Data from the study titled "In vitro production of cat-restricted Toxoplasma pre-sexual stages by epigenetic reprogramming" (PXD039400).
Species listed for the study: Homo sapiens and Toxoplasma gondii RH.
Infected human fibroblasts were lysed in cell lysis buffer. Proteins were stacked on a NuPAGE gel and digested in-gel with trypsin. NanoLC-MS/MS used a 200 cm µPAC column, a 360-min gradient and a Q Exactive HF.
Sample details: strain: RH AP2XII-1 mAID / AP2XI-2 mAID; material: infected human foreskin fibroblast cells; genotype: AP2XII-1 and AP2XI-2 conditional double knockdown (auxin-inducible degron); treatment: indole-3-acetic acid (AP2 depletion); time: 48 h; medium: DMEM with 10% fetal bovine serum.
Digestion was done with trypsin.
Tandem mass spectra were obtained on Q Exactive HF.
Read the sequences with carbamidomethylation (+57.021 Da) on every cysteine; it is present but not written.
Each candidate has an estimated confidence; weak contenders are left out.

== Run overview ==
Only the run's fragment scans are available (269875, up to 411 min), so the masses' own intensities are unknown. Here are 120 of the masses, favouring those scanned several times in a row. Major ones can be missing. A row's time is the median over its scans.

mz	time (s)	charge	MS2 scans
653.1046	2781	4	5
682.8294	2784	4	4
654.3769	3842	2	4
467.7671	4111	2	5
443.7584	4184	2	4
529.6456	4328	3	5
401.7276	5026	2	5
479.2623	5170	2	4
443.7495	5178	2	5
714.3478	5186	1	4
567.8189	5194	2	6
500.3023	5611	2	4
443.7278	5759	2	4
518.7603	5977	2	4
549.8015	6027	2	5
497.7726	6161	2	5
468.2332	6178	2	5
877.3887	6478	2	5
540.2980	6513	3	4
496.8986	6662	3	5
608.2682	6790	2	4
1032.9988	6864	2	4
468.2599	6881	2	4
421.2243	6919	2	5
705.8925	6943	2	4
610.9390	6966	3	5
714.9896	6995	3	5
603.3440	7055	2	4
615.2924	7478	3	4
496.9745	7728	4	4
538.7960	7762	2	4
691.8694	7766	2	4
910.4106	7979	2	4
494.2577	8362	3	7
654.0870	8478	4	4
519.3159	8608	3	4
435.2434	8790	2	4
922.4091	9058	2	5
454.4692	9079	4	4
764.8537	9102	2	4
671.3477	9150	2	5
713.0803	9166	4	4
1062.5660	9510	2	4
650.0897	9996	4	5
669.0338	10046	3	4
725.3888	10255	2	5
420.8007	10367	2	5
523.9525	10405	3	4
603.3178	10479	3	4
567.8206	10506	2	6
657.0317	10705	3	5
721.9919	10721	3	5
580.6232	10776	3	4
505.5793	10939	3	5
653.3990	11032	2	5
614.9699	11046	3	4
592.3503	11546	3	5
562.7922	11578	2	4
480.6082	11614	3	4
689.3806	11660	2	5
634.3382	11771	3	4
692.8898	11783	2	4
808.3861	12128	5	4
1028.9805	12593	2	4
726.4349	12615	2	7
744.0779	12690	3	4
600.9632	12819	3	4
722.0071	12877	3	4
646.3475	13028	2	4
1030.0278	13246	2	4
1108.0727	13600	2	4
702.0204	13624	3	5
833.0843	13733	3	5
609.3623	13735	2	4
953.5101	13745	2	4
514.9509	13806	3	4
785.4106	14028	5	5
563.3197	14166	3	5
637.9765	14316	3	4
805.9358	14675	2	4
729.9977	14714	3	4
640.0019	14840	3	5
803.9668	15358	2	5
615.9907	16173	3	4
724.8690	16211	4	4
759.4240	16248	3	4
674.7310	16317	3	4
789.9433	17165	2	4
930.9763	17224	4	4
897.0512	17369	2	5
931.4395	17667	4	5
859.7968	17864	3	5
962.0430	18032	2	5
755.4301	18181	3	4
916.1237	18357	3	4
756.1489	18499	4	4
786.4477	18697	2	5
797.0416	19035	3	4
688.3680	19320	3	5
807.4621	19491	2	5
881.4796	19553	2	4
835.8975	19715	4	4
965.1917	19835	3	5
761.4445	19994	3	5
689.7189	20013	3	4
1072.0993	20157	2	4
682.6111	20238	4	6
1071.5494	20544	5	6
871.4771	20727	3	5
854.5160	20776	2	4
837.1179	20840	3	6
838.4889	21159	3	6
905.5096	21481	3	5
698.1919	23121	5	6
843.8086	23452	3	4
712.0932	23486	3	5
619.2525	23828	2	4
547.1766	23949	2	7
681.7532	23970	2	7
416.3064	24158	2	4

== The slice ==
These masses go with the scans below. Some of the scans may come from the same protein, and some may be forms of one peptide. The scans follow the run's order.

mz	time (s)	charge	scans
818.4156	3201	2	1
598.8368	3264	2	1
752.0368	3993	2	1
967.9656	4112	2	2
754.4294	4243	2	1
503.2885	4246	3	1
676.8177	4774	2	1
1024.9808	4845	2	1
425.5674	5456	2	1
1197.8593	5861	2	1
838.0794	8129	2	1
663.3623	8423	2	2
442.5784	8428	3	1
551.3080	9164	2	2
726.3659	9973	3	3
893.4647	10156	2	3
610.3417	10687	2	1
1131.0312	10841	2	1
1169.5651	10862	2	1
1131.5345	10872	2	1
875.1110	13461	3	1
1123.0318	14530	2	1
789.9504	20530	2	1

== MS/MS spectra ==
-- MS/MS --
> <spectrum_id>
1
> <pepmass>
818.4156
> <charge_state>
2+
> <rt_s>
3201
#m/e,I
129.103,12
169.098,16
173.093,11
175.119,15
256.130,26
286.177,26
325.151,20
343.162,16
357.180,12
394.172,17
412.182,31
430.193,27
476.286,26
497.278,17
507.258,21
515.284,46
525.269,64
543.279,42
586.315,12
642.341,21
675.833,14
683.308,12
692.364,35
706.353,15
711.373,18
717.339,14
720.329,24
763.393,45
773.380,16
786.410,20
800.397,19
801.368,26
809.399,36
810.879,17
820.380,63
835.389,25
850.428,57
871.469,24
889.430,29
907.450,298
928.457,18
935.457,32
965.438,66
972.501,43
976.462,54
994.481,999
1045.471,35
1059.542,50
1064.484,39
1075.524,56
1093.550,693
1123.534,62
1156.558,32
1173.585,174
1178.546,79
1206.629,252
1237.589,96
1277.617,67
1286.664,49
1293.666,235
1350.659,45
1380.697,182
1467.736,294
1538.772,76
Hits:
1. PASSSLVSGSASETVTR (confidence 0.99)
Fragment ions: 169.098 = b2, 175.119 = y1, 256.130 = b3, 325.151 = b4-H2O, 343.162 = b4, 412.182 = b5-H2O, 430.193 = b5, 476.286 = y4, 515.284 = a6, 525.269 = b6-H2O, 543.279 = b6, 642.341 = b7, 692.364 = y6, 711.373 = b8-H2O, 763.393 = y7, 850.428 = y8, 889.430 = y9-H2O, 907.450 = y9, 976.462 = y10-H2O, 994.481 = y10, 1093.550 = y11, 1206.629 = y12, 1293.666 = y13, 1380.697 = y14, 1467.736 = y15, 1538.772 = y16

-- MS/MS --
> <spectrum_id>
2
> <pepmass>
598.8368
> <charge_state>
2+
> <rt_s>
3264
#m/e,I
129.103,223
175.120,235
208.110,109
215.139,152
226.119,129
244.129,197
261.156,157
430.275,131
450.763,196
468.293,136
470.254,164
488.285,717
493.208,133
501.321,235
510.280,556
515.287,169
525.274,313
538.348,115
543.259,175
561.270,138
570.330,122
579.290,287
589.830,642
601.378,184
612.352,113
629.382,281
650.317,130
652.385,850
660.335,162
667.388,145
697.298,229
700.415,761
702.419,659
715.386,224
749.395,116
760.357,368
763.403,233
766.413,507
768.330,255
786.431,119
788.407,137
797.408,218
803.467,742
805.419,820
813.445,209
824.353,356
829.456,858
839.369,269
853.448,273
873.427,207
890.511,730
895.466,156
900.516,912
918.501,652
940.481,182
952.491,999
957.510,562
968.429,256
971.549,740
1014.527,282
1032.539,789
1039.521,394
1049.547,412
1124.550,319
Hits:
1. QPAPTTIGGLNK (confidence 0.99)
Fragment ions: 129.103 = y1-H2O, 208.110 = b2-H2O, 226.119 = b2, 244.129 = y2-NH3, 261.156 = y2, 450.763 = y9^2, 488.285 = y5, 589.830 = parent-H2O^2, 601.378 = y6, 702.419 = y7, 749.395 = b8-NH3, 766.413 = b8, 786.431 = y8-NH3, 803.467 = y8, 805.419 = b9-H2O, 900.516 = y9, 918.501 = b10-H2O, 971.549 = y10, 1032.539 = b11-H2O

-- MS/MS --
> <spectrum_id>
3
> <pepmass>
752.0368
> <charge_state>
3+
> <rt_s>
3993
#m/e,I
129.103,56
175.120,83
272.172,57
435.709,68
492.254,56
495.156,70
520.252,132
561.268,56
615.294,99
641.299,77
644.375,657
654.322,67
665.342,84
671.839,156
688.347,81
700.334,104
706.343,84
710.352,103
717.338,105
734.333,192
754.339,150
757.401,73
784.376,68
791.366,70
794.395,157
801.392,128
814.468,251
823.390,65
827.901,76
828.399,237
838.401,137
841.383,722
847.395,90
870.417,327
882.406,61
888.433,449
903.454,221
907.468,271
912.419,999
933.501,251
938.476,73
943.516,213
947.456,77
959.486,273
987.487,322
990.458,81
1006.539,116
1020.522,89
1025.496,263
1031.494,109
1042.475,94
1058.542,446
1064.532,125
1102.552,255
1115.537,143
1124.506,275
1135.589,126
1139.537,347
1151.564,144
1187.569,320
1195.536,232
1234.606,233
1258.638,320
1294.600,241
Hits:
1. YREAPPSSVQNLASSYQSGGR (confidence 0.99)
Fragment ions: 175.120 = y1, 435.709 = b8-H2O^2, 492.254 = a4, 520.252 = b4, 561.268 = y11-H2O^2, 615.294 = b11^2, 671.839 = b12^2, 754.339 = y7, 784.376 = b7-NH3, 794.395 = b15^2, 801.392 = b7, 841.383 = y8, 870.417 = b8-H2O, 888.433 = b8, 903.454 = y18^2, 912.419 = y9, 987.487 = b9, 1025.496 = y10, 1031.494 = b20-H2O^2, 1115.537 = b10, 1139.537 = y11

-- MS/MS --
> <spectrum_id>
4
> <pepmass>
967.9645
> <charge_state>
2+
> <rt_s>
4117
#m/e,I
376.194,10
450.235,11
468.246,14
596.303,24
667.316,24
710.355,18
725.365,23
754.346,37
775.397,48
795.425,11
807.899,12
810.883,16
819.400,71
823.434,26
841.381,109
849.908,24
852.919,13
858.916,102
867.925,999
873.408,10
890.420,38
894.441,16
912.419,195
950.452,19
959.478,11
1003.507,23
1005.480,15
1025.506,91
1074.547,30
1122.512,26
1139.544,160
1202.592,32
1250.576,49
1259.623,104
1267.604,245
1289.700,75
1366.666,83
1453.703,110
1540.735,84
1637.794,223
Against scan 3, this peptide measures about 319.17 Da lighter. Shared peaks include scan 3's y7, y8, y9, y10 and y11.
Hits:
1. EAPPSSVQNLASSYQSGGR (confidence 0.99)
Fragment ions: 376.194 = y4, 468.246 = PPSSV internal, 596.303 = PPSSVQ internal, 667.316 = y6, 754.346 = y7, 810.883 = y16-NH3^2, 819.400 = y16^2, 841.381 = y8, 858.916 = y17-H2O^2, 867.925 = y17^2, 894.441 = y18-H2O^2, 912.419 = y9, 1025.506 = y10, 1122.512 = y11-NH3, 1139.544 = y11, 1250.576 = y12-NH3, 1267.604 = y12, 1366.666 = y13, 1453.703 = y14, 1540.735 = y15, 1637.794 = y16

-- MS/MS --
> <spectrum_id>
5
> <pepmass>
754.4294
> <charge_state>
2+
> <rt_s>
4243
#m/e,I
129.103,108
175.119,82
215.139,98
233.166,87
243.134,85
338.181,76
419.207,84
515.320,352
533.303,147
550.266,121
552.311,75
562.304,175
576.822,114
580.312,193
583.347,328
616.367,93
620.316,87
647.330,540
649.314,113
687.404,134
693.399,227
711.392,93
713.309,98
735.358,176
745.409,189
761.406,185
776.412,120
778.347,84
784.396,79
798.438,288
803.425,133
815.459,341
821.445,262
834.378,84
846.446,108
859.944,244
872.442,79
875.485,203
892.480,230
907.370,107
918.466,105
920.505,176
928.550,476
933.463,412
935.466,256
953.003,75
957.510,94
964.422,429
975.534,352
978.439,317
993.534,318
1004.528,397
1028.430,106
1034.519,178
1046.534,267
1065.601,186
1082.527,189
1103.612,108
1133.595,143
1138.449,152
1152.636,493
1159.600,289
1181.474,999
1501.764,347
Hits:
1. EIISHLQATPSLAK (confidence 0.99)
Fragment ions: 129.103 = y1-H2O, 215.139 = a2, 243.134 = b2, 338.181 = ISH internal, 515.320 = y5, 533.303 = y10^2, 552.311 = a5, 562.304 = b5-H2O, 576.822 = y11^2, 580.312 = b5, 616.367 = y6, 687.404 = y7, 693.399 = b6, 745.409 = parent-H2O^2, 798.438 = y8-NH3, 815.459 = y8, 821.445 = b7, 892.480 = b8, 928.550 = y9, 975.534 = b9-H2O, 993.534 = b9, 1065.601 = y10, 1152.636 = y11, 1159.600 = b11-H2O

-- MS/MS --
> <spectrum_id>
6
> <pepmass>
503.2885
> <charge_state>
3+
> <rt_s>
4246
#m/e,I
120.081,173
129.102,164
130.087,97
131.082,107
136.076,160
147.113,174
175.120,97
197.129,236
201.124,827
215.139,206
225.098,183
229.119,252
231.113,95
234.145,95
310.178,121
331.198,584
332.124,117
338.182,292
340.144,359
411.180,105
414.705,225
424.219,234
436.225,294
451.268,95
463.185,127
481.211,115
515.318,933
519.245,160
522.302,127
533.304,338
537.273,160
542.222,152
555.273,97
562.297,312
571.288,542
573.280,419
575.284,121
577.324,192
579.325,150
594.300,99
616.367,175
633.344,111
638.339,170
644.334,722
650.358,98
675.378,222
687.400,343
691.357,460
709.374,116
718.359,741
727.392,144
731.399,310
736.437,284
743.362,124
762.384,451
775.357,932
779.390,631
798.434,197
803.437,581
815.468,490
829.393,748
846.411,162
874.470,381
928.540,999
Same neutral mass as scan 5, at another charge and at about the same time. Shared peaks include that scan's y5, y6, y7, y8, y9 and y10^2.
Hits:
1. EIISHLQATPSLAK (confidence 0.99)
Fragment ions: 129.102 = y1-H2O, 130.087 = y1-NH3, 147.113 = y1, 201.124 = y2-NH3, 215.139 = a2, 338.182 = ISH internal, 451.268 = IISH internal, 515.318 = y5, 533.304 = y10^2, 562.297 = b5-H2O, 616.367 = y6, 675.378 = b6-H2O, 687.400 = y7, 798.434 = y8-NH3, 803.437 = b7-H2O, 815.468 = y8, 874.470 = b8-H2O, 928.540 = y9
Further peaks fit a co-eluting peptide: SAQFFNYK (2+, m/z 502.75): 310.178 = y2, 424.219 = y3, 571.288 = y4, 718.359 = y5, 846.411 = y6

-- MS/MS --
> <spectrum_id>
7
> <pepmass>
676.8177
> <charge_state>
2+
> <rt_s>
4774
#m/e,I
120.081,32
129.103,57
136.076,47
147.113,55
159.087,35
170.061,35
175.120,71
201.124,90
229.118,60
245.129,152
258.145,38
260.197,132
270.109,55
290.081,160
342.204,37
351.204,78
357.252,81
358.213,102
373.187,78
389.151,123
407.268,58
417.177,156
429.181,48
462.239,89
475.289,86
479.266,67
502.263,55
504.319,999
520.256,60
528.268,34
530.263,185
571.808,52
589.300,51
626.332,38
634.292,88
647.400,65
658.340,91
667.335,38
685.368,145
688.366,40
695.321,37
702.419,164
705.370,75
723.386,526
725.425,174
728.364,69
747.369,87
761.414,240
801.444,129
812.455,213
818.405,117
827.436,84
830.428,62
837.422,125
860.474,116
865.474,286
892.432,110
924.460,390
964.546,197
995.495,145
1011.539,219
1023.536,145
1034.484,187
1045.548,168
Hits:
1. ADGNASNPFQFGK (confidence 0.99)
Fragment ions: 120.081 = imm. F, 129.103 = y1-H2O, 147.113 = y1, 351.204 = y3, 462.239 = y4-NH3, 479.266 = y4, 626.332 = y5, 723.386 = y6, 837.422 = y7, 924.460 = y8, 995.495 = y9

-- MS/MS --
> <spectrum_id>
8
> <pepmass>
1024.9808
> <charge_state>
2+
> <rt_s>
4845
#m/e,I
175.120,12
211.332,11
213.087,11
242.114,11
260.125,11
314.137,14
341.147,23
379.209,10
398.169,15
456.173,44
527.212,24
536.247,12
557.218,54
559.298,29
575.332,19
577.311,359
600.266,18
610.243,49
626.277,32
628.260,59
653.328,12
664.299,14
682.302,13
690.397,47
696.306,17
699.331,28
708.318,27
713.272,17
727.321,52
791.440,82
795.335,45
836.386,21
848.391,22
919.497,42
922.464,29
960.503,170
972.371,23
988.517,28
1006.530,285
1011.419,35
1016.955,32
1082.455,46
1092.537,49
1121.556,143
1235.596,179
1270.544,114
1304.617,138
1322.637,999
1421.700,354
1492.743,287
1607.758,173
Hits:
1. TPDQDAVSNDSQTLPTFGR (confidence 0.99)
Fragment ions: 175.120 = y1, 213.087 = PD internal, 314.137 = b3, 341.147 = PDQ internal, 379.209 = y3, 456.173 = PDQD internal, 527.212 = PDQDA internal, 557.218 = b5, 559.298 = y5-H2O, 577.311 = y5, 600.266 = a6, 610.243 = b6-H2O, 626.277 = PDQDAV internal, 628.260 = b6, 690.397 = y6, 699.331 = a7, 727.321 = b7, 791.440 = y7, 919.497 = y8, 988.517 = y9-H2O, 1006.530 = y9, 1121.556 = y10, 1235.596 = y11, 1304.617 = y12-H2O, 1322.637 = y12, 1421.700 = y13, 1492.743 = y14, 1607.758 = y15

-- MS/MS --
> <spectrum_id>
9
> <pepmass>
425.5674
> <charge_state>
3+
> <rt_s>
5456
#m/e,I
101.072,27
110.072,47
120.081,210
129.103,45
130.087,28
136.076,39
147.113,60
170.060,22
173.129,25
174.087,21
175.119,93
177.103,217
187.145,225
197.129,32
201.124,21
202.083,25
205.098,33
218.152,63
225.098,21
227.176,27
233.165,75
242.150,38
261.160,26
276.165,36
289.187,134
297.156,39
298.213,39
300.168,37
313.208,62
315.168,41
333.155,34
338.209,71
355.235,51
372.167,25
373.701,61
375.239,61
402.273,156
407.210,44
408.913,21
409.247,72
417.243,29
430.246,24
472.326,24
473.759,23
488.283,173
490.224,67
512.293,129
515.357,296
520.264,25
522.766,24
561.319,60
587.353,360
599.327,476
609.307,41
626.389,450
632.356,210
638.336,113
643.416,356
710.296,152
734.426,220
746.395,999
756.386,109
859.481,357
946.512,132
Hits:
1. TINSLFSHVTR (confidence 0.99)
Fragment ions: 110.072 = imm. H, 120.081 = imm. F, 173.129 = SL-CO internal, 174.087 = NS-CO internal, 175.119 = y1, 187.145 = a2, 197.129 = b2-H2O, 201.124 = SL internal, 202.083 = NS internal, 225.098 = SH internal, 233.165 = LF-CO internal, 261.160 = LF internal, 276.165 = y2, 297.156 = INS-H2O internal, 300.168 = y5^2, 315.168 = INS internal, 372.167 = FSH internal, 373.701 = y6^2, 375.239 = y3, 430.246 = y7^2, 473.759 = y8^2, 512.293 = y4, 599.327 = y5, 746.395 = y6, 859.481 = y7, 946.512 = y8

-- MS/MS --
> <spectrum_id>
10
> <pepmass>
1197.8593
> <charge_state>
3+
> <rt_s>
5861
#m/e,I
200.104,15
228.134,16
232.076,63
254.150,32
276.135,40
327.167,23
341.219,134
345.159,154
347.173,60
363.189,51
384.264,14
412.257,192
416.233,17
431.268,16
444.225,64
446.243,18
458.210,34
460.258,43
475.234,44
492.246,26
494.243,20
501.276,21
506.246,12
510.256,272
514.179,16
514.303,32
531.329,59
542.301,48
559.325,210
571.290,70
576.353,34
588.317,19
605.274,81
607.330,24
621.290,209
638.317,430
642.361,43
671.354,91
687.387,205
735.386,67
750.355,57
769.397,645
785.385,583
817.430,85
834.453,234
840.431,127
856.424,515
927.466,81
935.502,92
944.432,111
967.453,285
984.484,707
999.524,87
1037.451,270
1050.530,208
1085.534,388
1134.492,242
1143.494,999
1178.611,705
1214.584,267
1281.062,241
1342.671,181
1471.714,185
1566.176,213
Hits:
1. ACLVQVEDDGFAPDADDDADEKETGSAPGGGPAASR picked at isotope +1 (confidence 0.90)
Fragment ions: 228.134 = VQ internal, 232.076 = b2, 276.135 = GFA internal, 327.167 = PAAS internal, 341.219 = LVQ internal, 345.159 = b3, 416.233 = a4, 444.225 = b4, 501.276 = y5, 514.179 = PDADD internal, 671.354 = b6, 769.397 = y9, 840.431 = y10, 927.466 = y11, 967.453 = y12-NH3, 984.484 = y12, 1037.451 = y22^2, 1085.534 = y13, 1134.492 = y24-H2O^2, 1143.494 = y24^2, 1214.584 = y14, 1281.062 = y27^2, 1342.671 = y15, 1471.714 = y16

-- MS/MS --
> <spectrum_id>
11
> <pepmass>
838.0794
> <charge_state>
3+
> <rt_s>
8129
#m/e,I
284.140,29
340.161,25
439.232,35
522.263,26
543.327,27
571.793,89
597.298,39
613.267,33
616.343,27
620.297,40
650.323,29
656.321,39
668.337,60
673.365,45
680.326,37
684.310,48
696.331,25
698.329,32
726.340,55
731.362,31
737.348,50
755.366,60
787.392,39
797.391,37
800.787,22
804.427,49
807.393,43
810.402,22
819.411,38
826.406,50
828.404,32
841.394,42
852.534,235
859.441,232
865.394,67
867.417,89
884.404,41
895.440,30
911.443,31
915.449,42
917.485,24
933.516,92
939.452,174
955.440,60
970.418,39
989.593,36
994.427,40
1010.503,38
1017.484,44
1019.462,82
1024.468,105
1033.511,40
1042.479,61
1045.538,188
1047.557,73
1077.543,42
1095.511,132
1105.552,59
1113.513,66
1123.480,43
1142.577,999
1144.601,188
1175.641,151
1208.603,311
Hits:
1. SAPGGQVTQSEASAVPWWQQNVGK (confidence 0.90)
Fragment ions: 284.140 = PW internal, 340.161 = PGGQ internal, 439.232 = PGGQV internal, 571.793 = y9^2, 597.298 = b7, 673.365 = y6, 680.326 = b8-H2O, 726.340 = PWWQQ internal, 826.406 = b9, 859.441 = y7, 895.440 = b10-H2O, 1024.468 = b11-H2O, 1042.479 = b11, 1045.538 = y8, 1095.511 = b12-H2O, 1113.513 = b12, 1142.577 = y9

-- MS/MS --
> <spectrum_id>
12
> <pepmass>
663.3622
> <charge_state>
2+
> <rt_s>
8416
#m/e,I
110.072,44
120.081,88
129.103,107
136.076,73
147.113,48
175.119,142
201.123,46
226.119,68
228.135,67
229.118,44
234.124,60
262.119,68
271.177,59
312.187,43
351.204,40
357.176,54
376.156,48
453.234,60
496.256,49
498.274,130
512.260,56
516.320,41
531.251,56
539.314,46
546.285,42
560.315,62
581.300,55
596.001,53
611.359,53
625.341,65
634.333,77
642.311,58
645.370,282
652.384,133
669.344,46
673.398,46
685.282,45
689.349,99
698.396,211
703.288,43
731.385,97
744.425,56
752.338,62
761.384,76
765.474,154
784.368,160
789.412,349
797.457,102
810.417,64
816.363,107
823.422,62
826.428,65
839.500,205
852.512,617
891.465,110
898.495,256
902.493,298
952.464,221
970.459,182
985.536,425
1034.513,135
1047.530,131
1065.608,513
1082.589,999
Hits:
1. DKPSTVSLFGFK (confidence 0.99)
Fragment ions: 120.081 = imm. F, 129.103 = y1-H2O, 147.113 = y1, 226.119 = b2-H2O, 351.204 = y3, 498.274 = y4, 581.300 = b11-H2O^2, 611.359 = y5, 698.396 = y6, 797.457 = y7, 898.495 = y8, 985.536 = y9, 1082.589 = y10

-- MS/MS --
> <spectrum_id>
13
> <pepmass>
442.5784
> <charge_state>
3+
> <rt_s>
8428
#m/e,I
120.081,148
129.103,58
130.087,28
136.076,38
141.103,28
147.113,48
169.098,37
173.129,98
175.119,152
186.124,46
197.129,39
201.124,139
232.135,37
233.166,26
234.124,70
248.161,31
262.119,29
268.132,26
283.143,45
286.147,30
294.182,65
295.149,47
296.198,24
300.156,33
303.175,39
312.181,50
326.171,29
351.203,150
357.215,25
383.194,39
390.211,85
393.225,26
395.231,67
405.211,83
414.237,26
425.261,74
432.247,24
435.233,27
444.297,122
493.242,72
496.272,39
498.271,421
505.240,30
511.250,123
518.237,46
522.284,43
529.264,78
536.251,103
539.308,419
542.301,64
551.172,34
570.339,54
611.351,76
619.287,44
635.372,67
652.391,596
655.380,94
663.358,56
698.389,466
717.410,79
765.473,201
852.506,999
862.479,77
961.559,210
The same neutral mass as scan 12, at another charge and at about the same time. Shared peaks include that scan's y1, y3, y4, y5 and y6.
Hits:
1. DKPSTVSLFGFK (confidence 0.99)
Fragment ions: 120.081 = imm. F, 129.103 = y1-H2O, 130.087 = y1-NH3, 147.113 = y1, 294.182 = y2, 351.203 = y3, 405.211 = SLFG internal, 414.237 = KPST internal, 498.271 = y4, 511.250 = b5-H2O, 529.264 = b5, 611.351 = y5, 663.358 = parent^2, 698.389 = y6

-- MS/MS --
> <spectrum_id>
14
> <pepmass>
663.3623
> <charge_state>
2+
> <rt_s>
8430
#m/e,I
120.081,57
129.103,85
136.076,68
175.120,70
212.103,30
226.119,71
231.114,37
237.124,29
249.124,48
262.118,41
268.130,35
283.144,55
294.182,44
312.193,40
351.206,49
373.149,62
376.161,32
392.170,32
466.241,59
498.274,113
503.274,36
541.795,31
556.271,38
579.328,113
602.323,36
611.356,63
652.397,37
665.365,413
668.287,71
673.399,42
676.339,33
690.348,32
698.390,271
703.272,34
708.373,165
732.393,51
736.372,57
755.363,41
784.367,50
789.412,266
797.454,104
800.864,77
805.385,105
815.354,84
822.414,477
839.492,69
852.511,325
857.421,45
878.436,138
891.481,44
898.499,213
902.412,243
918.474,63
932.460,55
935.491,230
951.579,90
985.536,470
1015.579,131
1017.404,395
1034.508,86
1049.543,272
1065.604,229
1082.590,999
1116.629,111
The same precursor as scan 12 and at about the same time. The peaks in common include that scan's y3, y4, y5, y6, y7, y8, y9 and y10.
Hits:
1. DKPSTVSLFGFK (confidence 0.99)
Fragment ions: 120.081 = imm. F, 129.103 = y1-H2O, 226.119 = b2-H2O, 294.182 = y2, 351.206 = y3, 498.274 = y4, 541.795 = y10^2, 611.356 = y5, 698.390 = y6, 797.454 = y7, 898.499 = y8, 985.536 = y9, 1082.590 = y10
Further peaks fit a co-eluting peptide: EFNLNELYQR (2+, m/z 663.33): 175.120 = y1, 466.241 = y3, 579.328 = y4, 708.373 = y5, 822.414 = y6, 935.491 = y7, 1049.543 = y8

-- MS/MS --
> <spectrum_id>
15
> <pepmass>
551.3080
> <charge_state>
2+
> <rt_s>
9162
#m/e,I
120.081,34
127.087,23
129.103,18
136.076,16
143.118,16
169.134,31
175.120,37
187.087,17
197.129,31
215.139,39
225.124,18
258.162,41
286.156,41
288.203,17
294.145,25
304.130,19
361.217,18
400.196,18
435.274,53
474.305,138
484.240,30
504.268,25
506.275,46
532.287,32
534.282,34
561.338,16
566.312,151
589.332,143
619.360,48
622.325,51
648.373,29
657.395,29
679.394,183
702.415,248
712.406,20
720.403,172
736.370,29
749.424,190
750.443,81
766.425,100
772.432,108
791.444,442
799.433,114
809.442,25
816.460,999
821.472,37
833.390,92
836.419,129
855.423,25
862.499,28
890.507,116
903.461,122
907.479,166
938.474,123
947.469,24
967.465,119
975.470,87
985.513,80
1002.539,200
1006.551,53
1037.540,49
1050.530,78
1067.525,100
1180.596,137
Hits:
1. VWNLDLSVR (confidence 0.99)
Fragment ions: 175.120 = y1, 258.162 = a2, 286.156 = b2, 361.217 = y3, 400.196 = b3, 474.305 = y4, 589.332 = y5, 702.415 = y6, 799.433 = y7-NH3, 816.460 = y7, 985.513 = y8-NH3, 1002.539 = y8

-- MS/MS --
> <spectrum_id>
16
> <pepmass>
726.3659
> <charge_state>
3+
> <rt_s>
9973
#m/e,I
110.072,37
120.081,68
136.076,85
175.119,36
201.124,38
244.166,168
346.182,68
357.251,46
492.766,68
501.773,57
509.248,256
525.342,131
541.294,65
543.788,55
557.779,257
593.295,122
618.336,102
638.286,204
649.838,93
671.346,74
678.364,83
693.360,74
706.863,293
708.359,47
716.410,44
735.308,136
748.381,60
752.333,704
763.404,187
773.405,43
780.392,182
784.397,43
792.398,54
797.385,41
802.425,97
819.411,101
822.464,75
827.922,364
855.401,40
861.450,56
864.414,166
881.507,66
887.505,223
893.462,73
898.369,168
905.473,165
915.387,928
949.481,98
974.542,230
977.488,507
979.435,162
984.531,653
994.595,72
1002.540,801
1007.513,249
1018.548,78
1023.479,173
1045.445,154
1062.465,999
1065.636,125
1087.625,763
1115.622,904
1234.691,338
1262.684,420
Hits:
1. YGQLRPSISIFYNEYGNR (confidence 0.99)
Fragment ions: 120.081 = imm. F, 136.076 = imm. Y, 175.119 = y1, 201.124 = SI internal, 346.182 = y3, 492.766 = b9-H2O^2, 501.773 = b9^2, 509.248 = y4, 618.336 = b5, 638.286 = y5, 735.308 = y6-NH3, 752.333 = y6, 802.425 = b7, 898.369 = y7-NH3, 974.542 = a9, 984.531 = b9-H2O, 1002.540 = b9, 1007.513 = y17^2, 1045.445 = y8-NH3, 1062.465 = y8, 1087.625 = a10, 1115.622 = b10, 1234.691 = a11, 1262.684 = b11

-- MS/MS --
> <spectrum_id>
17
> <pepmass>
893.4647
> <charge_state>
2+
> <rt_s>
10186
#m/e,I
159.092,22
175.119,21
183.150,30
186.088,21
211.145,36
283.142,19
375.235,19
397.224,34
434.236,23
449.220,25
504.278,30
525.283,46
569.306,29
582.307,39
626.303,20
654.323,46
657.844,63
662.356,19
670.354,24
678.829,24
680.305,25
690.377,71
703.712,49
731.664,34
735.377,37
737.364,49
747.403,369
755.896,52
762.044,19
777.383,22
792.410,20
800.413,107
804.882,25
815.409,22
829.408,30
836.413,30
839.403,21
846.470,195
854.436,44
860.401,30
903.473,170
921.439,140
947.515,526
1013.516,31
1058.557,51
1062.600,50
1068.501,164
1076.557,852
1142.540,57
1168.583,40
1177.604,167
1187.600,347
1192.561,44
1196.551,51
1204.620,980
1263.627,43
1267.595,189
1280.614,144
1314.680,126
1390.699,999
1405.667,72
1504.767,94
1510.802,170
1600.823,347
Hits:
1. GQPLWQETVGSVELSR (confidence 0.99)
Fragment ions: 159.092 = imm. W, 175.119 = y1, 183.150 = PL-CO internal, 186.088 = b2, 211.145 = PL internal, 283.142 = b3, 375.235 = y3, 397.224 = PLW internal, 504.278 = y4, 525.283 = QPLW internal, 582.307 = b5, 654.323 = PLWQE internal, 690.377 = y6, 747.403 = y7, 792.410 = y14-NH3^2, 839.403 = b7, 846.470 = y8, 947.515 = y9, 1058.557 = y10-H2O, 1076.557 = y10, 1187.600 = y11-NH3, 1204.620 = y11, 1390.699 = y12, 1600.823 = y14

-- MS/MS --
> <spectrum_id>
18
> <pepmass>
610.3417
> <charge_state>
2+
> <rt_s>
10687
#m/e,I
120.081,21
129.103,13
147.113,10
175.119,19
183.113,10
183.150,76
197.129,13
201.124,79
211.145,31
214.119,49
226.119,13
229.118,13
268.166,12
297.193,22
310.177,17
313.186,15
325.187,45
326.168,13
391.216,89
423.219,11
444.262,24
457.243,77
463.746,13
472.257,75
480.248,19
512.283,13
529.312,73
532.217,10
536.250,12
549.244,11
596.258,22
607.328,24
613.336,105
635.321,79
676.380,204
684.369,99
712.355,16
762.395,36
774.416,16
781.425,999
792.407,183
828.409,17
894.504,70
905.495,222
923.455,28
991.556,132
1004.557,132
Hits:
1. DIPLPAGVFYK (confidence 0.99)
Fragment ions: 120.081 = imm. F, 129.103 = y1-H2O, 147.113 = y1, 183.150 = IP-CO internal, 201.124 = a2, 211.145 = IP internal, 226.119 = PAG internal, 229.118 = b2, 310.177 = y2, 325.187 = PAGV internal, 326.168 = b3, 391.216 = y7^2, 457.243 = y3, 472.257 = PAGVF internal, 613.336 = y5, 635.321 = PAGVFY internal, 684.369 = y6, 781.425 = y7, 894.504 = y8, 991.556 = y9

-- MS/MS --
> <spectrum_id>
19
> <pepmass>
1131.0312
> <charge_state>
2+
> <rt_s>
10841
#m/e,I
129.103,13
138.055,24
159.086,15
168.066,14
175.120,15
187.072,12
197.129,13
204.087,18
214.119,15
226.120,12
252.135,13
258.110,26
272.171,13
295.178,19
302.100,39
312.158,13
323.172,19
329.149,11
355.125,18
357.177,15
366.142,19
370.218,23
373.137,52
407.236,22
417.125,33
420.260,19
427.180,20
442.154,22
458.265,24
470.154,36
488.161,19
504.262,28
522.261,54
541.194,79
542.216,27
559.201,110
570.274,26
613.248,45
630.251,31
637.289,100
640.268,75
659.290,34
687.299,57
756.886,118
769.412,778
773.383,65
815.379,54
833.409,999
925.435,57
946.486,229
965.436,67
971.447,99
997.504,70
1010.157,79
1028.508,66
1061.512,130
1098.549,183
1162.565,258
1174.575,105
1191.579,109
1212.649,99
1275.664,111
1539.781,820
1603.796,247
Hits:
1. GEDDAAVAQELTDIPVDDM(+15.99)LK (confidence 0.99)
Fragment ions: 129.103 = y1-H2O, 187.072 = b2, 197.129 = PV internal, 258.110 = QE internal, 302.100 = b3, 312.158 = PVD internal, 329.149 = AQE internal, 357.177 = DAAV internal, 373.137 = DDAA internal, 407.236 = y3, 417.125 = b4, 458.265 = y4-CH4SO, 470.154 = b5-H2O, 488.161 = b5, 522.261 = y4, 541.194 = b6-H2O, 559.201 = b6, 637.289 = y5, 640.268 = b7-H2O, 687.299 = PVDDM(+15.99)L internal, 769.412 = y7-CH4SO, 833.409 = y7, 946.486 = y8, 1061.512 = y9, 1162.565 = y10, 1275.664 = y11, 1603.796 = y14

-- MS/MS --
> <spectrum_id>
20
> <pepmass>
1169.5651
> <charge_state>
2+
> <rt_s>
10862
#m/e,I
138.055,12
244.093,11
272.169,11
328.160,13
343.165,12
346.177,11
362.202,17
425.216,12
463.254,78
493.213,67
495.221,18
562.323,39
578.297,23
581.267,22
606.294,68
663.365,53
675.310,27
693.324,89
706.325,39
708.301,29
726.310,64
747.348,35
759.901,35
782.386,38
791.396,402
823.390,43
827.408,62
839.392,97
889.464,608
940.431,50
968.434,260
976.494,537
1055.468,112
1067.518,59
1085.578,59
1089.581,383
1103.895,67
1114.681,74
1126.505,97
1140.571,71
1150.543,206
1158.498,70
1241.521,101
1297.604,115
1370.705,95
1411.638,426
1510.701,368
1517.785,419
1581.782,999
Hits:
1. QDVGQSAAPTFM(+15.99)ISPETVTGTGK (confidence 0.90)
Fragment ions: 244.093 = b2, 343.165 = b3, 346.177 = PTF internal, 362.202 = y4, 463.254 = y5, 493.213 = PTFM(+15.99) internal, 562.323 = y6, 606.294 = PTFM(+15.99)I internal, 663.365 = y7, 693.324 = PTFM(+15.99)IS internal, 782.386 = y15-H2O^2, 791.396 = y15^2, 889.464 = y9, 976.494 = y10, 1089.581 = y11, 1517.785 = y15-CH4SO, 1581.782 = y15

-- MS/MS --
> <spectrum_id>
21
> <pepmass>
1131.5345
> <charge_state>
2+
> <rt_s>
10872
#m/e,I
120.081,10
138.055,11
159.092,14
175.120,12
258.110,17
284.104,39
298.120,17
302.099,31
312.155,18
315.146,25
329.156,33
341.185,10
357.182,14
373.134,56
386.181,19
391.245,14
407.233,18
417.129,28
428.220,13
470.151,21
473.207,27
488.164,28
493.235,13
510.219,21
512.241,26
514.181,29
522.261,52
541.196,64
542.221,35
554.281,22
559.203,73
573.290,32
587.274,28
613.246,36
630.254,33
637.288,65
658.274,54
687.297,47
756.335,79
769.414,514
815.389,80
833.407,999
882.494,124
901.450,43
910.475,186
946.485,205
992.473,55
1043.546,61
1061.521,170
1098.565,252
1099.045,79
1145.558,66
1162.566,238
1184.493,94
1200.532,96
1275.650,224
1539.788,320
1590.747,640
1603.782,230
Hits:
1. GEDDAAVAQELTDIPVDDM(+15.99)LK picked at isotope +1 (confidence 0.99)
Fragment ions: 258.110 = QE internal, 302.099 = b3, 312.155 = PVD internal, 373.134 = DDAA internal, 407.233 = y3, 417.129 = b4, 470.151 = b5-H2O, 488.164 = b5, 522.261 = y4, 541.196 = b6-H2O, 559.203 = b6, 573.290 = y5-CH4SO, 637.288 = y5, 658.274 = b7, 769.414 = y7-CH4SO, 815.389 = y7-H2O, 833.407 = y7, 882.494 = y8-CH4SO, 946.485 = y8, 1061.521 = y9, 1098.565 = y10-CH4SO, 1145.558 = y10-NH3, 1162.566 = y10, 1200.532 = b12, 1275.650 = y11, 1539.788 = y14-CH4SO, 1603.782 = y14

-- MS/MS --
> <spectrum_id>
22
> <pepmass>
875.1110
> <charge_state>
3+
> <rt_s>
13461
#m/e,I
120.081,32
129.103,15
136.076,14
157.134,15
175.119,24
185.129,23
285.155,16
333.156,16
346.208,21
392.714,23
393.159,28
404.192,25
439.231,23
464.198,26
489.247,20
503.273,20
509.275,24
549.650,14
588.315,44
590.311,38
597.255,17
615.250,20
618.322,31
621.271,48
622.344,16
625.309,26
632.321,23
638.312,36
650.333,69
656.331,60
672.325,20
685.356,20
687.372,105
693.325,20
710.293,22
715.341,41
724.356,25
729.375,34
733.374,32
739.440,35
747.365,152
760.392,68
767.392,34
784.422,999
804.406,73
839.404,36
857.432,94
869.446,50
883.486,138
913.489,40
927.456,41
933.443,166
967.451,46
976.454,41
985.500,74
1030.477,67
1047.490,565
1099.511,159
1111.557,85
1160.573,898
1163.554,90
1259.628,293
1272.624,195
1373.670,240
Hits:
1. AGGFLGFTAYNGPEASSLVPPSAGVEK (confidence 0.90)
Fragment ions: 120.081 = imm. F, 129.103 = y1-H2O, 136.076 = imm. Y, 333.156 = b4, 392.714 = y8^2, 503.273 = y5, 509.275 = PPSAGV internal, 590.311 = y6, 632.321 = b7-H2O, 650.333 = b7, 687.372 = y7, 733.374 = b8-H2O, 767.392 = y8-NH3, 784.422 = y8, 804.406 = b9-H2O, 869.446 = parent-NH3^3, 883.486 = y9, 967.451 = b10-H2O, 1099.511 = b11

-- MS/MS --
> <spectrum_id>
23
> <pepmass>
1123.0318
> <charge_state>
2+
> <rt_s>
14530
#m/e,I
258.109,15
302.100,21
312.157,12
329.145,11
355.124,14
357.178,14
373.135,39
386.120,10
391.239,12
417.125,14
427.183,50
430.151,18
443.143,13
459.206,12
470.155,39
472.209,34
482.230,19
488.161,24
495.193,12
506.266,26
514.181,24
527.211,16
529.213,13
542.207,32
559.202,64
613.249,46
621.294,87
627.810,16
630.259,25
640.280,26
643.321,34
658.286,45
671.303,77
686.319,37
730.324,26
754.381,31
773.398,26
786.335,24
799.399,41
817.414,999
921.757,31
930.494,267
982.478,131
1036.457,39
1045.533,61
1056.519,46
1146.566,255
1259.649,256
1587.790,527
Against scan 19, this peptide measures about 16.00 Da lighter. Shared peaks include scan 19's b3, b4, b5 and b6. Moved by the same mass: that scan's y3 to 391.239, y4 to 506.266, y5 to 621.294, y7 to 817.414, y8 to 930.494.
Hits:
1. GEDDAAVAQELTDIPVDDMLK (confidence 0.99)
Fragment ions: 258.109 = QE internal, 302.100 = b3, 312.157 = PVD internal, 329.145 = AQE internal, 357.178 = DAAV internal, 373.135 = DDAA internal, 391.239 = y3, 417.125 = b4, 427.183 = PVDD internal, 459.206 = ELTD internal, 470.155 = b5-H2O, 488.161 = b5, 506.266 = y4, 559.202 = b6, 621.294 = y5, 671.303 = PVDDML internal, 799.399 = y7-H2O, 817.414 = y7, 930.494 = y8, 1045.533 = y9, 1146.566 = y10, 1259.649 = y11, 1587.790 = y14

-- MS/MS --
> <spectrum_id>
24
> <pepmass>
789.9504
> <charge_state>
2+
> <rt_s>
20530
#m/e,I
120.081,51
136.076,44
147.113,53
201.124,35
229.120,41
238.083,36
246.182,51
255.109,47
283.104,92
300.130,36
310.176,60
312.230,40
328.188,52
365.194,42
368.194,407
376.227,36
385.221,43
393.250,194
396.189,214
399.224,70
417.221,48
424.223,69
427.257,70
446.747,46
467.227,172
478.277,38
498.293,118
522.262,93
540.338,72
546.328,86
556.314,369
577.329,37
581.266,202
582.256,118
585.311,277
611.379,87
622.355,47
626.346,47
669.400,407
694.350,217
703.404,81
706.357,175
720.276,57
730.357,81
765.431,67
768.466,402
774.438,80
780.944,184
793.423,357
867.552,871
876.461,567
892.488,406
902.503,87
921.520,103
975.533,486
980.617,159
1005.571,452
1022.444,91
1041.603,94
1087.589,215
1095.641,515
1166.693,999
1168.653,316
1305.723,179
Hits:
1. QGGGIADLVVLYFVK (confidence 0.99)
Fragment ions: 120.081 = imm. F, 136.076 = imm. Y, 147.113 = y1, 201.124 = DL-CO internal, 229.120 = DL internal, 246.182 = y2, 283.104 = b4-NH3, 300.130 = b4, 312.230 = LVV internal, 328.188 = DLV internal, 376.227 = y3-NH3, 393.250 = y3, 396.189 = b5-NH3, 399.224 = ADLV internal, 424.223 = LYF internal, 427.257 = DLVV internal, 467.227 = b6-NH3, 556.314 = y4, 581.266 = b7-H2O, 582.256 = b7-NH3, 669.400 = y5, 694.350 = b8-H2O, 768.466 = y6, 780.944 = parent-H2O^2, 793.423 = b9-H2O, 892.488 = b10-H2O, 980.617 = y8, 1005.571 = b11-H2O, 1095.641 = y9, 1166.693 = y10, 1168.653 = b12-H2O

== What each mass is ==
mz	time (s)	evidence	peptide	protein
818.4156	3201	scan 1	PASSSLVSGSASETVTR	Uncharacterized protein (A0A7J6K7Z4)
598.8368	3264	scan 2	QPAPTTIGGLNK	MAP4
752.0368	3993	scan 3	YREAPPSSVQNLASSYQSGGR	Lectin family protein (A0A0F7UWS3)
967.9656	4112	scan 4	EAPPSSVQNLASSYQSGGR	Lectin family protein (A0A0F7UWS3)
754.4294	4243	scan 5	EIISHLQATPSLAK	Lectin family protein (A0A0F7UWS3)
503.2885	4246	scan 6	EIISHLQATPSLAK	Lectin family protein (A0A0F7UWS3)
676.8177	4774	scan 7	ADGNASNPFQFGK	Uncharacterized protein (A0A7J6K7Z4)
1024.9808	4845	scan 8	TPDQDAVSNDSQTLPTFGR	Uncharacterized protein (A0A7J6K7Z4)
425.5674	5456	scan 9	TINSLFSHVTR	Lectin family protein (A0A0F7UWS3)
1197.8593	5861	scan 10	ACLVQVEDDGFAPDADDDADEKETGSAPGGGPAASR picked at isotope +1	Uncharacterized protein (A0A7J6K7Z4)
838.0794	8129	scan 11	SAPGGQVTQSEASAVPWWQQNVGK	Uncharacterized protein (A0A7J6K7Z4)
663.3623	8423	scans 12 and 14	DKPSTVSLFGFK	Uncharacterized protein (A0A7J6K7Z4)
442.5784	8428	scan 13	DKPSTVSLFGFK	Uncharacterized protein (A0A7J6K7Z4)
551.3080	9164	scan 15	VWNLDLSVR	Lectin family protein (A0A0F7UWS3)
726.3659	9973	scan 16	YGQLRPSISIFYNEYGNR	Lectin family protein (A0A0F7UWS3)
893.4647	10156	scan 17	GQPLWQETVGSVELSR	Lectin family protein (A0A0F7UWS3)
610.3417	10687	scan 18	DIPLPAGVFYK	Lectin family protein (A0A0F7UWS3)
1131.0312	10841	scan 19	GEDDAAVAQELTDIPVDDM(+15.99)LK	Lectin family protein (A0A0F7UWS3)
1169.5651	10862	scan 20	QDVGQSAAPTFM(+15.99)ISPETVTGTGK	MAP4
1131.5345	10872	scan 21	GEDDAAVAQELTDIPVDDM(+15.99)LK picked at isotope +1	Lectin family protein (A0A0F7UWS3)
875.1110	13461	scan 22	AGGFLGFTAYNGPEASSLVPPSAGVEK	Lectin family protein (A0A0F7UWS3)
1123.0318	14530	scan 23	GEDDAAVAQELTDIPVDDMLK	Lectin family protein (A0A0F7UWS3)
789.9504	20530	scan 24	QGGGIADLVVLYFVK	Lectin family protein (A0A0F7UWS3)

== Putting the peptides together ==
- Scans 1, 7, 8, 10, 11, 12, 13 and 14: 6 peptides of Uncharacterized protein (TGRH88_035250, A0A7J6K7Z4, Toxoplasma gondii). These scans cover residues 797-832, 905-964, 1116-1127 and 1295-1307 of its 1475 residues.
- Scans 2 and 20: 2 peptides of Microtubule-associated protein 4 (MAP4, P27816, Homo sapiens). These scans cover residues 611-633 and 727-738 of its 1152 residues.
- Scans 3, 4, 5, 6, 9, 15, 16, 17, 18, 19, 21, 22, 23 and 24: 11 peptides of Lectin family protein (BN1205_075500, A0A0F7UWS3, Toxoplasma gondii). These scans cover residues 86-106, 157-172, 309-326, 333-343, 387-458, 497-507 and 518-531 of its 646 residues.